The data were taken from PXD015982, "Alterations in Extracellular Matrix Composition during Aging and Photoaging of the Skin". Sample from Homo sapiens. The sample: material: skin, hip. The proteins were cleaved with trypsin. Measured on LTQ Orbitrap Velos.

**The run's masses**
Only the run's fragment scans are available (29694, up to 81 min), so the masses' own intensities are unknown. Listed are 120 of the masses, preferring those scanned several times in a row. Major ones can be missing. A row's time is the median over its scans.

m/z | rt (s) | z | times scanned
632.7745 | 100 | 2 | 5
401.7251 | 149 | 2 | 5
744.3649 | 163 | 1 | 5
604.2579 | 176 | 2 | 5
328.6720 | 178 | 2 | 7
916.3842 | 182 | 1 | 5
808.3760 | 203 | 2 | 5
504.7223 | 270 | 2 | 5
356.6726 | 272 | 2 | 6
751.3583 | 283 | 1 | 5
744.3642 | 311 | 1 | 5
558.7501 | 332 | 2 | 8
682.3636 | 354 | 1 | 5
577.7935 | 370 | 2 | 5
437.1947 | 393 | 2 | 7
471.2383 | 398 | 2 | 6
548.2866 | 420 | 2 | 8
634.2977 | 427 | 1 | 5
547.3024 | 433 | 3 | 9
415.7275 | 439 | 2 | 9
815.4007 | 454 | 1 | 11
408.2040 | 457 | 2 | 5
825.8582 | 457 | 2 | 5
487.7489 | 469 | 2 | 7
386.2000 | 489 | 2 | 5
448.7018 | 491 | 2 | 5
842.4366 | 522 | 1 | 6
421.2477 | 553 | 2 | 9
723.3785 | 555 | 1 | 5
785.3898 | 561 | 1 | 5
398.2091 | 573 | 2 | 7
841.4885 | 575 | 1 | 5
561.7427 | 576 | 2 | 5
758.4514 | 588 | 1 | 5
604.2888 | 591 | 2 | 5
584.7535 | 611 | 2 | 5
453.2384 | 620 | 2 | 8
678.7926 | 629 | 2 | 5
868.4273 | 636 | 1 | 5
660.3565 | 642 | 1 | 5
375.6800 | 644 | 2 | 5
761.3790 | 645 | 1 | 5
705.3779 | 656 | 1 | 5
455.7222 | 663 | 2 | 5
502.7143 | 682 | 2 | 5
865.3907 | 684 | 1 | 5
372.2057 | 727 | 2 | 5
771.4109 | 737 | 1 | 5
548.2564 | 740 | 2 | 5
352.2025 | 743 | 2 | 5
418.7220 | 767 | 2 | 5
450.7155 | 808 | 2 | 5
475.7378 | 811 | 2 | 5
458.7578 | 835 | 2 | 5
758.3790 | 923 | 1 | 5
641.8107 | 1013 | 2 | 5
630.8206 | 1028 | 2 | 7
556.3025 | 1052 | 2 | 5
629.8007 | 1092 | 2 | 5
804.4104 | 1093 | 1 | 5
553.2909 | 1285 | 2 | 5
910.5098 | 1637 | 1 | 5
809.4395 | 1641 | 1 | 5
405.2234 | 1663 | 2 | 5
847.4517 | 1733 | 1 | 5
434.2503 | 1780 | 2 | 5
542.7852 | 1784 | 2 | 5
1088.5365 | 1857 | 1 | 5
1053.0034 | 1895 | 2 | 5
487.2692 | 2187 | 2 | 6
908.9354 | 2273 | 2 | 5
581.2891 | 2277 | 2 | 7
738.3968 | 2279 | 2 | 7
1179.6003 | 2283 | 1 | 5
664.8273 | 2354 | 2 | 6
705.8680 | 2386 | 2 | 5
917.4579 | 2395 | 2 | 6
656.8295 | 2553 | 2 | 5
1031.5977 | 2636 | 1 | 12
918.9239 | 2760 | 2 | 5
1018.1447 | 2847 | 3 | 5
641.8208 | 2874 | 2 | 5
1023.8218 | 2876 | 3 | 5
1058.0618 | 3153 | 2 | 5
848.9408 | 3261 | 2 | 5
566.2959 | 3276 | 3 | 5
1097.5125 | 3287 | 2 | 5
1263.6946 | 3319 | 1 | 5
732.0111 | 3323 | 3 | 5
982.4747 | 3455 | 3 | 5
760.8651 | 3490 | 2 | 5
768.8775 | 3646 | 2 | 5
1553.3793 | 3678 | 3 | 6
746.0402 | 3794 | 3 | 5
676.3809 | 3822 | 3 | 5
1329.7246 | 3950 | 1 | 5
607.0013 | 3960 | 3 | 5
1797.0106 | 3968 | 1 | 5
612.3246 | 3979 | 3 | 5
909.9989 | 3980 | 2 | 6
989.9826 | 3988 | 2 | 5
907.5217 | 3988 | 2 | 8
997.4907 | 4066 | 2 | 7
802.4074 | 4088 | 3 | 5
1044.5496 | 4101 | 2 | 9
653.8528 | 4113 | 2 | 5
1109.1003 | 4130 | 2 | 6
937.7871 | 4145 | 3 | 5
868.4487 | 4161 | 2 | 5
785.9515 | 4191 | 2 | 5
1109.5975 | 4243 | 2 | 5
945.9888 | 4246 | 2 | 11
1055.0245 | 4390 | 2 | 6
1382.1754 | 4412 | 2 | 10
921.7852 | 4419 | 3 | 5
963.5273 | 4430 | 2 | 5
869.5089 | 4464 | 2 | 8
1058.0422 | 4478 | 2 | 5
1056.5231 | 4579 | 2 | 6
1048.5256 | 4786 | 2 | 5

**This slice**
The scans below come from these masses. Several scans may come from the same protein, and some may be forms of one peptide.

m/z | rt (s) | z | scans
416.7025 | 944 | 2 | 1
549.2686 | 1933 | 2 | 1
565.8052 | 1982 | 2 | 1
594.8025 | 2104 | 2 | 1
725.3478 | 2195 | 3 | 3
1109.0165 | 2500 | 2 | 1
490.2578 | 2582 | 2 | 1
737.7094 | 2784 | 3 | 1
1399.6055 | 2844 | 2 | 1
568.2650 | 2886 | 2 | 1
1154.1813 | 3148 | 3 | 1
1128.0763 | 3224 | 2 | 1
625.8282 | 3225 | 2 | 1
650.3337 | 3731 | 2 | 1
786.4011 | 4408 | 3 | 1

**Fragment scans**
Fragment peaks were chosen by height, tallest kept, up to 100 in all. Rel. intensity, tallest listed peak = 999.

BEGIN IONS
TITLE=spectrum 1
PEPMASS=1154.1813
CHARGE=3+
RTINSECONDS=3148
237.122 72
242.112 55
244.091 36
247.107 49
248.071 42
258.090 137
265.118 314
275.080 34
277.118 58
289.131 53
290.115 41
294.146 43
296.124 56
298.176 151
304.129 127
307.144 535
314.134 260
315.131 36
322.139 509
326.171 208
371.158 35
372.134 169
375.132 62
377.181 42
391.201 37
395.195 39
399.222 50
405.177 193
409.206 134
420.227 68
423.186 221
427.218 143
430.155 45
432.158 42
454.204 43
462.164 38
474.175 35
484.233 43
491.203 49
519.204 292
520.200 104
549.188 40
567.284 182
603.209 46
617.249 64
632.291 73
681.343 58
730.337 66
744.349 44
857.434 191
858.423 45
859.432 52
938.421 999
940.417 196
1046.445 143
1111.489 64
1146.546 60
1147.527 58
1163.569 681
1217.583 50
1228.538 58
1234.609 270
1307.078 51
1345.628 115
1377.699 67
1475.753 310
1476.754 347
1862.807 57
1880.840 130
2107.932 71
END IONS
Assigned peaks:
938.42	y(7)+
1163.57	y(9)+
307.14	y(2)+
322.14	b(3)+
265.12	internal-YT
519.20	internal-PC[Carbamidomethyl]NF
1234.61	y(10)+
314.13	internal-TPD
423.19	b(4)+
326.17	internal-PDI
940.42	y(15)++
405.18	b(4)-H2O+
372.13	internal-PC[Carbamidomethyl]N
427.22	internal-TPDI
258.09	internal-PC[Carbamidomethyl]
304.13	b(3)-H2O+
1345.63	y(11)-NH3+
237.12	internal-YT-CO
2107.93	y(17)+
420.23	y(3)+
730.34	b(7)-H2O+
375.13	internal-C[Carbamidomethyl]VD
1146.55	y(9)-NH3+
681.34	y(5)+
1862.81	y(15)-NH3+
296.12	internal-TPD-H2O
289.13	y(2)-H2O+
1217.58	y(10)-NH3+
247.11	internal-YT-H2O
744.35	internal-PKPC[Carbamidomethyl]NF
294.15	a(3)+
248.07	internal-SC[Carbamidomethyl]
290.12	y(2)-NH3+
395.20	a(4)+
462.16	internal-SC[Carbamidomethyl]VD
244.09	internal-NE
474.18	internal-C[Carbamidomethyl]NQA
275.08	internal-C[Carbamidomethyl]N
Call: TGYTPDITGTSC[Carbamidomethyl]VDLNEC[Carbamidomethyl]NQAPKPC[Carbamidomethyl]NFIC[Carbamidomethyl]K
Conf.: fairly high, 90%
Other candidates: -
From: Fibrillin-1 (FBN1, P35555)

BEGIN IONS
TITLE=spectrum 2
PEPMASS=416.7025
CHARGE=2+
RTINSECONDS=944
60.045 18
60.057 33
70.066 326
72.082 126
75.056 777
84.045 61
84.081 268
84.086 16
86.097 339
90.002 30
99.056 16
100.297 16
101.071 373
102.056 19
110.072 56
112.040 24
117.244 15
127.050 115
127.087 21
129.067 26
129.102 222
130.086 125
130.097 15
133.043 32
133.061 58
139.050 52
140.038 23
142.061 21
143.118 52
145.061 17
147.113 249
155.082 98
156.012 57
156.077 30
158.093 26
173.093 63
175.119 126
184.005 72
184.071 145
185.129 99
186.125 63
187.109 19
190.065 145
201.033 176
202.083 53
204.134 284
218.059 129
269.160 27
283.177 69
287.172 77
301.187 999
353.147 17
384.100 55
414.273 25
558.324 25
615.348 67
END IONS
Assigned peaks:
301.19	y(3)+
86.10	immonium L/I
70.07	immonium P
204.13	y(2)+
84.08	immonium K-NH3
147.11	y(1)+
129.10	y(1)-H2O+
190.07	a(2)+
184.07	internal-GSG-H2O
218.06	b(2)+
130.09	y(1)-NH3+
127.05	internal-GS-H2O
155.08	internal-PG
283.18	y(3)-H2O+
615.35	y(7)+
186.13	y(2)-H2O+
202.08	internal-GSG
133.04	immonium C(cam)
414.27	y(4)+
558.32	y(6)+
127.09	internal-PG-CO
187.11	y(2)-NH3+
60.05	immonium S
145.06	internal-GS
Call: GC[Carbamidomethyl]GSGLPGK
Conf.: high, 99%
Other candidates: -
From: Ly6/PLAUR domain-containing protein 3 (LYPD3, O95274)

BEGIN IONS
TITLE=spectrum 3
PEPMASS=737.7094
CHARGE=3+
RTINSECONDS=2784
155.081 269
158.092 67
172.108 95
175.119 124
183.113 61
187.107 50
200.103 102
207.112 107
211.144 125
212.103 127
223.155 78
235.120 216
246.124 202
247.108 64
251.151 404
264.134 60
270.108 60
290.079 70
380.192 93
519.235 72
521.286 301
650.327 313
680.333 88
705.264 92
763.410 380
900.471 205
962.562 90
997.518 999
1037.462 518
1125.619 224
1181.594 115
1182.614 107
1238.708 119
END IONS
Assigned peaks:
997.52	y(9)+
251.15	internal-LH
763.41	y(7)+
650.33	y(6)+
521.29	y(5)+
1125.62	y(10)+
235.12	internal-PH
900.47	y(8)+
175.12	y(1)+
1238.71	y(11)+
200.10	b(2)+
172.11	a(2)+
380.19	internal-ELH
705.26	b(6)-H2O+
223.16	internal-LH-CO
290.08	internal-C[Carbamidomethyl]E
158.09	y(1)-NH3+
270.11	b(3)-NH3+
Call: QASFC[Carbamidomethyl]ELHLKPHLEGAAFR
Conf.: high, 99%
Other candidates: -
From: Tripartite motif-containing protein 29 (TRIM29, Q14134)

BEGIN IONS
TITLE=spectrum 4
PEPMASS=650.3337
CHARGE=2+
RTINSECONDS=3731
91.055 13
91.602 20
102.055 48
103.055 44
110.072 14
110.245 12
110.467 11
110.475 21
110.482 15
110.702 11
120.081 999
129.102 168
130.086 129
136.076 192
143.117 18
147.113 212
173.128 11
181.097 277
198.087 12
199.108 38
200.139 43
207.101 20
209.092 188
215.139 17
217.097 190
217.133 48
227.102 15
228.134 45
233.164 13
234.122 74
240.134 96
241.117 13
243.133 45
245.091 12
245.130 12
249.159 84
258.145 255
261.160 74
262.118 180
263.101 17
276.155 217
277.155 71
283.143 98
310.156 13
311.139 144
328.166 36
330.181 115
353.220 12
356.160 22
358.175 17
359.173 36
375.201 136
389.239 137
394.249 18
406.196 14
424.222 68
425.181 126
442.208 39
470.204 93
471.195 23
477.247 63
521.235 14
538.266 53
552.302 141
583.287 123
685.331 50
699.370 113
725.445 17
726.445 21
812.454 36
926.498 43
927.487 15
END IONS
Assigned peaks:
120.08	immonium F
258.15	y(2)-H2O+
276.16	y(2)+
147.11	y(1)+
136.08	immonium Y
209.09	b(2)-H2O+
262.12	internal-FN
129.10	y(1)-H2O+
311.14	internal-FY
552.30	y(4)+
389.24	y(3)+
375.20	internal-FNL
130.09	y(1)-NH3+
583.29	b(5)-H2O+
699.37	y(5)+
283.14	internal-FY-CO
470.20	b(4)-H2O+
249.16	internal-YI-CO
261.16	internal-LF
234.12	internal-FN-CO
277.16	internal-YI
424.22	internal-LFY
538.27	internal-NLFY
102.06	a(1)+
217.13	internal-PF-CO
243.13	internal-IE
228.13	internal-NL
926.50	y(7)+
200.14	internal-NL-CO
199.11	a(2)+
359.17	internal-PFN
812.45	y(6)+
356.16	b(3)-H2O+
215.14	internal-IE-CO
227.10	b(2)+
406.20	internal-YIE
233.16	internal-LF-CO
245.13	internal-PF
Call: EPFNLFYIEK
Conf.: high, 99%
Other candidates: -
From: Desmocollin-1 (DSC1, Q08554)

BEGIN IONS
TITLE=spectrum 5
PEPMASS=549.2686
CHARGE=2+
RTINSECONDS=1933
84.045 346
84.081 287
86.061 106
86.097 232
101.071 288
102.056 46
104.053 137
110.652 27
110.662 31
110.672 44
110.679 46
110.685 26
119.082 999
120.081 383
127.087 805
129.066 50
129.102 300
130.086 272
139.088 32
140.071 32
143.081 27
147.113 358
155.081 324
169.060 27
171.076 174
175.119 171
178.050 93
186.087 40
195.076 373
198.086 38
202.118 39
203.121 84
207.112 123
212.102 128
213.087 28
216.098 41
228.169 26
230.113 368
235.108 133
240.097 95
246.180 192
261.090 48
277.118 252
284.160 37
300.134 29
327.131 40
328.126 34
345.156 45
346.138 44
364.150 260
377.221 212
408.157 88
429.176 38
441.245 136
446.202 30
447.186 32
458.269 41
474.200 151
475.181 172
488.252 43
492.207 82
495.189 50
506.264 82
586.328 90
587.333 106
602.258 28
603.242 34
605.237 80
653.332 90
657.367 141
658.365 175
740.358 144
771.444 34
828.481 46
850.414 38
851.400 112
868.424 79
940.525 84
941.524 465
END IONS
Assigned peaks:
120.08	immonium F
230.11	b(2)+
147.11	y(1)+
84.05	immonium E-H2O
129.10	y(1)-H2O+
101.07	immonium Q
84.08	immonium K-NH3
130.09	y(1)-NH3+
364.15	internal-SFE
377.22	y(3)+
246.18	y(2)+
740.36	y(6)+
104.05	immonium M
212.10	b(2)-H2O+
851.40	y(7)-NH3+
653.33	y(5)+
408.16	internal-FEM
506.26	y(4)+
492.21	internal-QSFE
868.42	y(7)+
495.19	internal-SFEM
102.06	immonium E
346.14	internal-SFE-H2O
488.25	y(4)-H2O+
202.12	a(2)+
850.41	y(7)-H2O+
213.09	b(2)-NH3+
228.17	y(2)-H2O+
Call: TQQSFEMVK
Conf.: high, 99%
Other candidates: -
From: Desmocollin-1 (DSC1, Q08554)

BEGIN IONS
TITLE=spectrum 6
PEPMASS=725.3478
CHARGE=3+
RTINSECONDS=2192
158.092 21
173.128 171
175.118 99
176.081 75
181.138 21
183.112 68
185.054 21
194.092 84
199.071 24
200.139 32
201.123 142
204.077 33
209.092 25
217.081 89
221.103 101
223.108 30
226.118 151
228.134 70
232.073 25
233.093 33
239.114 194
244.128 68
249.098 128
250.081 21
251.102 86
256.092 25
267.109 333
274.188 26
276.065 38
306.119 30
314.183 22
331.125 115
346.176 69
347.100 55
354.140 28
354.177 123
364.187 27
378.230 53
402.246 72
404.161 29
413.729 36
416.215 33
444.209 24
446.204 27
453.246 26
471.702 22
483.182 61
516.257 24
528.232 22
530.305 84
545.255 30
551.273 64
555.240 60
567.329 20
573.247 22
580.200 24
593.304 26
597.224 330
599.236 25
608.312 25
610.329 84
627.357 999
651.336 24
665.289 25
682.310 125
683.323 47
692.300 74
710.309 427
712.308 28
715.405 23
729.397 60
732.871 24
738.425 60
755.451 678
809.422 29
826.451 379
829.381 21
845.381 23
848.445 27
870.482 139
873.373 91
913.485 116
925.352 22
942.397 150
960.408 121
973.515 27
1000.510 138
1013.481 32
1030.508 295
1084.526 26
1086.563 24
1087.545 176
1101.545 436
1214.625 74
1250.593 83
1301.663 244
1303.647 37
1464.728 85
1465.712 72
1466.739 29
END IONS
Assigned peaks:
627.36	y(5)+
755.45	y(6)+
1101.55	y(9)+
710.31	b(6)+
267.11	b(2)+
597.22	b(5)+
1030.51	y(8)+
1301.66	y(11)+
239.11	a(2)+
173.13	internal-SI-CO
226.12	internal-PQ
942.40	b(8)-H2O+
201.12	internal-SI
870.48	y(7)+
249.10	b(2)-H2O+
682.31	a(6)+
354.18	internal-PQQ
960.41	b(8)+
331.13	internal-SEN
175.12	y(1)+
873.37	b(7)+
217.08	internal-ES
251.10	internal-YS
1464.73	y(12)+
530.31	y(4)+
610.33	y(5)-NH3+
1214.63	y(10)+
692.30	b(6)-H2O+
402.25	y(3)+
228.13	internal-NL
346.18	internal-LYS-H2O
183.11	internal-SI-H2O
244.13	internal-DK
551.27	y(9)++
483.18	b(4)+
738.43	y(6)-NH3+
347.10	internal-AC[Carbamidomethyl]D
378.23	y(6)++
276.07	internal-C[Carbamidomethyl]D
233.09	b(4)-H2O++
200.14	internal-NL-CO
1013.48	y(8)-NH3+
223.11	internal-YS-CO
404.16	internal-C[Carbamidomethyl]DK
354.14	b(3)+
364.19	internal-LYS
453.25	internal-PQQV
1084.53	y(9)-NH3+
274.19	y(2)+
232.07	internal-AC[Carbamidomethyl]
651.34	y(11)++
580.20	b(5)-NH3+
732.87	y(12)++
444.21	internal-SENL
199.07	internal-ES-H2O
845.38	a(7)+
314.18	y(5)++
471.70	b(8)-H2O++
158.09	y(1)-NH3+
Call: HESENLYSIAC[Carbamidomethyl]DKPQQVR
Conf.: high, 99%
Other candidates: -
From: Collagen alpha-2(VI) chain (COL6A2, P12110)

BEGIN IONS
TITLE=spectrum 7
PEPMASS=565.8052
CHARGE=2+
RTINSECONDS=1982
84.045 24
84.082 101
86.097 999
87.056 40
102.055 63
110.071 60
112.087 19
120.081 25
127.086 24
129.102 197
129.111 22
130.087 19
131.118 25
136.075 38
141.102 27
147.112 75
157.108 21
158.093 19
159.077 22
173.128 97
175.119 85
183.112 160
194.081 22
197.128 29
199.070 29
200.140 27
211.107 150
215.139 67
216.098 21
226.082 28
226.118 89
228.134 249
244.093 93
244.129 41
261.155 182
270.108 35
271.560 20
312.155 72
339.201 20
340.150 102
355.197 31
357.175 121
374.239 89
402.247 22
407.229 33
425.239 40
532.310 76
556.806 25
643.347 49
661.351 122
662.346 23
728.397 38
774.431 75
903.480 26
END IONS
Assigned peaks:
86.10	immonium L/I
228.13	b(2)+
129.10	y(1)-H2O+
261.16	y(2)+
211.11	b(2)-NH3+
661.35	y(6)+
357.18	b(3)+
340.15	b(3)-NH3+
84.08	immonium K-NH3
244.09	internal-NE
374.24	y(3)+
532.31	y(5)+
147.11	y(1)+
774.43	y(7)+
215.14	internal-TL
102.06	immonium E
643.35	y(6)-H2O+
244.13	y(2)-NH3+
87.06	immonium N
197.13	internal-TL-H2O
226.08	internal-NE-H2O
200.14	a(2)+
903.48	y(8)+
556.81	precursor-H2O++
84.05	immonium E-H2O
159.08	internal-GT
216.10	internal-NE-CO
130.09	y(1)-NH3+
Call: LNEIEGTLNK
Conf.: high, 99%
Other candidates: -
From: Laminin subunit gamma-1 (LAMC1, P11047)

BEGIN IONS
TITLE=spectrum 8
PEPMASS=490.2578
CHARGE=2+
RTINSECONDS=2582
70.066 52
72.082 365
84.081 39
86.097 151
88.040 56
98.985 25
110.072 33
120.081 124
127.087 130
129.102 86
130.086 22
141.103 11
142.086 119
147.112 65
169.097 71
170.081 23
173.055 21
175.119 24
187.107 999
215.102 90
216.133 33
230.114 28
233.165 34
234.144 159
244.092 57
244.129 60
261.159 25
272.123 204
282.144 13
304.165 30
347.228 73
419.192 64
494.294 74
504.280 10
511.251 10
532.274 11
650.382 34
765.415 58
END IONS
Assigned peaks:
187.11	a(2)+
72.08	immonium V
272.12	internal-VDG
234.14	y(2)+
86.10	immonium L/I
120.08	immonium F
215.10	b(2)+
129.10	y(1)-H2O+
494.29	y(4)+
347.23	y(3)+
147.11	y(1)+
419.19	internal-DGVF
765.42	y(7)+
88.04	a(1)+
84.08	immonium K-NH3
650.38	y(6)+
233.17	internal-FL-CO
216.13	y(2)-H2O+
304.17	internal-GVF
261.16	internal-FL
130.09	y(1)-NH3+
173.06	internal-DG
Call: DVDGVFLSK
Conf.: high, 99%
Other candidates: -
From: Keratin, type II cytoskeletal 78 (KRT78, Q8N1N4) (or a close relative)

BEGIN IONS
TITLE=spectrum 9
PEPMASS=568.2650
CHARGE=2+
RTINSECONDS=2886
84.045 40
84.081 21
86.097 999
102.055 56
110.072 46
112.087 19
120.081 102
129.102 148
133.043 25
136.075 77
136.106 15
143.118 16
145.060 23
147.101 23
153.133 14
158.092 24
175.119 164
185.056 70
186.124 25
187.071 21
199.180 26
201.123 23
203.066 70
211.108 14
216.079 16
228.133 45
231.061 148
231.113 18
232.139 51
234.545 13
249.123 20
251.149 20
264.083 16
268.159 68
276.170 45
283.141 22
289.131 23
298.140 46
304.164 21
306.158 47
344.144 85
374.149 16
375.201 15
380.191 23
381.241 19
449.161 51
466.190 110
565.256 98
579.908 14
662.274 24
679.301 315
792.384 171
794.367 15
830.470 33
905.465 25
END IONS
Assigned peaks:
86.10	immonium L/I
679.30	y(5)+
792.38	y(6)+
175.12	y(1)+
231.06	b(2)+
466.19	y(3)+
565.26	y(4)+
344.14	b(3)+
203.07	a(2)+
449.16	y(3)-NH3+
306.16	y(2)+
228.13	internal-LN
133.04	immonium C(cam)
905.47	y(7)+
662.27	y(5)-NH3+
158.09	y(1)-NH3+
289.13	y(2)-NH3+
112.09	immonium R-NH3
374.15	internal-NVC[Carbamidomethyl]
Call: DDLLNVC[Carbamidomethyl]MR
Conf.: high, 99%
Other candidates: -
From: Tripartite motif-containing protein 29 (TRIM29, Q14134)

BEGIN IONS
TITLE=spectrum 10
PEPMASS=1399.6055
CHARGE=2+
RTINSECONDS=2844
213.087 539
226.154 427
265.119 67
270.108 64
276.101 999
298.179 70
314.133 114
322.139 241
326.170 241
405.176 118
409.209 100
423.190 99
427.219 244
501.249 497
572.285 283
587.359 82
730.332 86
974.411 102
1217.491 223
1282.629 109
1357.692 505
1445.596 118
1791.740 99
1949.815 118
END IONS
Against scan 1, this peptide measures about 662.33 Da lighter. The peaks in common include that scan's b(3)+ and b(4)+. Shifted by that mass: scan 1's y(7)+ to 276.10 (y(2)+ here), y(9)+ to 501.25 (y(4)+ here), y(10)+ to 572.29 (y(5)+ here), y(17)+ to 1445.60 (y(12)+ here).
Assigned peaks:
276.10	y(2)+
213.09	internal-PD
501.25	y(4)+
226.15	internal-PK
572.29	y(5)+
427.22	internal-TPDI
322.14	b(3)+
326.17	internal-PDI
1217.49	y(10)+
1445.60	y(12)+
1949.82	y(17)+
405.18	b(4)-H2O+
314.13	internal-TPD
974.41	y(8)+
423.19	b(4)+
1791.74	y(15)+
730.33	b(7)-H2O+
265.12	internal-YT
Call: TGYTPDITGTSC[Carbamidomethyl]VDLNEC[Carbamidomethyl]NQAPKPC[Carbamidomethyl]
Conf.: fairly high, 90%
Other candidates: -
From: Fibrillin-1 (FBN1, P35555)

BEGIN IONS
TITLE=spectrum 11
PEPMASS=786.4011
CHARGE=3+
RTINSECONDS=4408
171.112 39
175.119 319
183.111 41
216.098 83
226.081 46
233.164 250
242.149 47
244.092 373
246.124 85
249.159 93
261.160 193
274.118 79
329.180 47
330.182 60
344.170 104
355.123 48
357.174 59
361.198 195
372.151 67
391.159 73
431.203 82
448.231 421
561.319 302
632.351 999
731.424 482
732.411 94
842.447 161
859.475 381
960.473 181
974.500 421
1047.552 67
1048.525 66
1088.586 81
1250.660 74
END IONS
Assigned peaks:
632.35	y(5)+
731.42	y(6)+
448.23	y(3)+
974.50	y(8)+
859.48	y(7)+
244.09	internal-NE
175.12	y(1)+
561.32	y(4)+
233.16	a(2)+
361.20	y(2)+
261.16	b(2)+
960.47	b(8)+
842.45	y(7)-NH3+
344.17	y(2)-NH3+
246.12	internal-SW-CO
216.10	internal-SQ
431.20	y(3)-NH3+
274.12	internal-SW
1250.66	y(10)+
391.16	internal-NEF
372.15	internal-QNE
330.18	b(3)-H2O+
357.17	internal-LDQ
329.18	internal-ISQ
242.15	internal-QL
226.08	internal-NE-H2O
171.11	internal-VA
Call: FISQLQNEFYLDQVALSWR
Conf.: high, 99%
Other candidates: -
From: Collagen alpha-2(VI) chain (COL6A2, P12110)

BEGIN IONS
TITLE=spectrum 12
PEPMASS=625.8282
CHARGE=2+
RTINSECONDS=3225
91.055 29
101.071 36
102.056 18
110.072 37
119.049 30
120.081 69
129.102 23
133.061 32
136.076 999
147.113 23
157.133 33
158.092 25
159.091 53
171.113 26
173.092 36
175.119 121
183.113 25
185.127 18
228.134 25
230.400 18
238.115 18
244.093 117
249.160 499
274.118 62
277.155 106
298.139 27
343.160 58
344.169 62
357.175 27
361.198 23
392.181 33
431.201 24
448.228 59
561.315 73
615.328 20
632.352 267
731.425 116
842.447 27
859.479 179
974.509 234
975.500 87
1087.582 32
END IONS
Compared with scan 11, the neutral mass is about 1106.54 Da lighter. Recurring here: that scan's y(1)+, y(2)+, y(3)+, y(4)+, y(5)+, y(6)+, y(7)+ and y(8)+.
Assigned peaks:
136.08	immonium Y
249.16	a(2)+
632.35	y(5)+
974.51	y(8)+
859.48	y(7)+
175.12	y(1)+
244.09	internal-DQ
731.43	y(6)+
277.16	b(2)+
561.32	y(4)+
344.17	y(2)-NH3+
274.12	internal-SW
448.23	y(3)+
343.16	internal-DQV
159.09	immonium W
101.07	immonium Q
157.13	internal-AL-CO
392.18	b(3)+
1087.58	y(9)+
357.18	internal-LDQ
842.45	y(7)-NH3+
171.11	internal-VA
158.09	y(1)-NH3+
228.13	internal-QV
431.20	y(3)-NH3+
361.20	y(2)+
615.33	y(5)-NH3+
185.13	internal-AL
Call: YLDQVALSWR
Conf.: high, 99%
Other candidates: -
From: Collagen alpha-2(VI) chain (COL6A2, P12110)

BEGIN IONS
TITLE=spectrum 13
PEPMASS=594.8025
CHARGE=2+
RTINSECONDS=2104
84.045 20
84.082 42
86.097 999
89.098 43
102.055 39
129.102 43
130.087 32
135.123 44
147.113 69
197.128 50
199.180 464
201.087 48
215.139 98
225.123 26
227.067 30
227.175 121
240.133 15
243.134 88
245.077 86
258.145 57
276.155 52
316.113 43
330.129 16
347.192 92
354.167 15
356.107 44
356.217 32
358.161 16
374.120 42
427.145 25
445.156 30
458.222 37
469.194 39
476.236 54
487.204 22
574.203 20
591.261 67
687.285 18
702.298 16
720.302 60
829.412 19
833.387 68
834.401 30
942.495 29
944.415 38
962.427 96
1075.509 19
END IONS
Assigned peaks:
86.10	immonium L/I
199.18	a(2)+
227.18	b(2)+
215.14	internal-IE-CO
962.43	y(8)+
347.19	y(3)+
243.13	internal-IE
245.08	internal-ED
147.11	y(1)+
833.39	y(7)+
591.26	y(5)+
720.30	y(6)+
258.15	y(2)-H2O+
476.24	y(4)+
276.16	y(2)+
201.09	internal-EA
356.11	internal-EDE-H2O
316.11	internal-DEA
129.10	y(1)-H2O+
84.08	immonium K-NH3
374.12	internal-EDE
102.06	immonium E
944.42	y(8)-H2O+
458.22	y(4)-H2O+
356.22	b(3)+
130.09	y(1)-NH3+
227.07	internal-ED-H2O
445.16	internal-EDEA
225.12	internal-IE-H2O
487.20	internal-EIED
84.05	immonium E-H2O
1075.51	y(9)+
702.30	y(6)-H2O+
330.13	internal-EAE
358.16	internal-IED
Call: IIEIEDEAEK
Conf.: high, 99%
Other candidates: -
From: Tripartite motif-containing protein 29 (TRIM29, Q14134)

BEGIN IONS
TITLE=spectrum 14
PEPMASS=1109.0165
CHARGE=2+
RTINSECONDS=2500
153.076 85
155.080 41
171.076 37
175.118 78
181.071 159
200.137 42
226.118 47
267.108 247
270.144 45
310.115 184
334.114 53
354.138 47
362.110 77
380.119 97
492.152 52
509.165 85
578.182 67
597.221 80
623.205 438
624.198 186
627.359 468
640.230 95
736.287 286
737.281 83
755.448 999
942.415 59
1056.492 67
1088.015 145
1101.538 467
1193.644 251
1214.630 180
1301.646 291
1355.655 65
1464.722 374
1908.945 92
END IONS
Compared with scan 6, the neutral mass is about 43.00 Da heavier. Recurring here: that scan's y(1)+, y(5)+, y(6)+, y(9)+, y(10)+, y(11)+ and y(12)+. Moved by the same mass: that scan's b(2)+ to 310.12, b(5)+ to 640.23.
Assigned peaks:
755.45	y(6)+
627.36	y(5)+
1101.54	y(9)+
623.21	b(5)-NH3+
1464.72	y(12)+
1301.65	y(11)+
736.29	b(6)-NH3+
310.12	b(2)+
1214.63	y(10)+
181.07	b(1)+
640.23	b(5)+
153.08	a(1)+
175.12	y(1)+
226.12	internal-PQ
Call: [Carbamyl]-HESENLYSIAC[Carbamidomethyl]DKPQQVR
Conf.: fairly high, 90%
Other candidates: -
From: Collagen alpha-2(VI) chain (COL6A2, P12110)

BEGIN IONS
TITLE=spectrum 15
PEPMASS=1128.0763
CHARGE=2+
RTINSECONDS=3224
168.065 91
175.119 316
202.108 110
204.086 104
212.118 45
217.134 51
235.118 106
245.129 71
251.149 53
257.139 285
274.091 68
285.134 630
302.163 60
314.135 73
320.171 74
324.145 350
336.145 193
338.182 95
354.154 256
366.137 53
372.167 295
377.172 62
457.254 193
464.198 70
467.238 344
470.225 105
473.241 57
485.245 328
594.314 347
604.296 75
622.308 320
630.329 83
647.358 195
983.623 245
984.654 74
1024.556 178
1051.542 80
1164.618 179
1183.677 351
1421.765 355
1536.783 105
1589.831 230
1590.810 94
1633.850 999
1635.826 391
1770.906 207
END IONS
Assigned peaks:
1633.85	y(15)+
285.13	b(2)+
1421.77	y(13)+
594.31	a(5)+
467.24	b(4)-H2O+
485.25	b(4)+
622.31	b(5)+
175.12	y(1)+
372.17	b(3)+
257.14	a(2)+
354.15	b(3)-H2O+
1770.91	y(16)+
647.36	y(5)+
457.25	a(4)+
1164.62	y(10)+
235.12	internal-HP
470.23	internal-PDTGV
1536.78	y(14)+
338.18	internal-SIH
1590.81	b(15)-H2O+
630.33	y(5)-NH3+
1051.54	y(9)+
604.30	b(5)-H2O+
320.17	internal-SIH-H2O
314.14	internal-PDT
245.13	internal-PF
473.24	internal-PFLD
251.15	internal-IH
217.13	internal-PF-CO
Call: HFSIHPDTGVITTTTPFLDR
Conf.: high, 99%
Other candidates: -
From: Desmocollin-1 (DSC1, Q08554)

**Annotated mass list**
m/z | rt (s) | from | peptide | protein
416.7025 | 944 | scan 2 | GC[Carbamidomethyl]GSGLPGK | LYPD3
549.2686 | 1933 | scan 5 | TQQSFEMVK | DSC1
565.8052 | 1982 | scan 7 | LNEIEGTLNK | LAMC1
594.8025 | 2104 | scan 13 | IIEIEDEAEK | TRIM29
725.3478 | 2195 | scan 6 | HESENLYSIAC[Carbamidomethyl]DKPQQVR | COL6A2
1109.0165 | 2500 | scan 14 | [Carbamyl]-HESENLYSIAC[Carbamidomethyl]DKPQQVR | COL6A2
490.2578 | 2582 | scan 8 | DVDGVFLSK | KRT78 (or a close relative)
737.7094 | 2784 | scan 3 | QASFC[Carbamidomethyl]ELHLKPHLEGAAFR | TRIM29
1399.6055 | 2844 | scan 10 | TGYTPDITGTSC[Carbamidomethyl]VDLNEC[Carbamidomethyl]NQAPKPC[Carbamidomethyl] | FBN1
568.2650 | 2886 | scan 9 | DDLLNVC[Carbamidomethyl]MR | TRIM29
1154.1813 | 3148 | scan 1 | TGYTPDITGTSC[Carbamidomethyl]VDLNEC[Carbamidomethyl]NQAPKPC[Carbamidomethyl]NFIC[Carbamidomethyl]K | FBN1
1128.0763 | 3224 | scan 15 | HFSIHPDTGVITTTTPFLDR | DSC1
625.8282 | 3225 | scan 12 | YLDQVALSWR | COL6A2
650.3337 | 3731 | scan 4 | EPFNLFYIEK | DSC1
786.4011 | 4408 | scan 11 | FISQLQNEFYLDQVALSWR | COL6A2

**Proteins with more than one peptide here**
- Scans 1 and 10: 2 peptides of Fibrillin-1 (FBN1, P35555). These scans cover residues 2431-2460 of its 2871 residues.
- Scans 3, 9 and 13: 3 peptides of Tripartite motif-containing protein 29 (TRIM29, Q14134). These scans cover residues 191-209, 282-291 and 414-422 of its 588 residues.
- Scans 4, 5 and 15: 3 peptides of Desmocollin-1 (DSC1, Q08554). These scans cover residues 180-189, 293-312 and 776-784 of its 894 residues.
- Scans 6, 11, 12 and 14: 3 peptides of Collagen alpha-2(VI) chain (COL6A2, P12110). These scans cover residues 77-95 and 767-784 of its 1019 residues.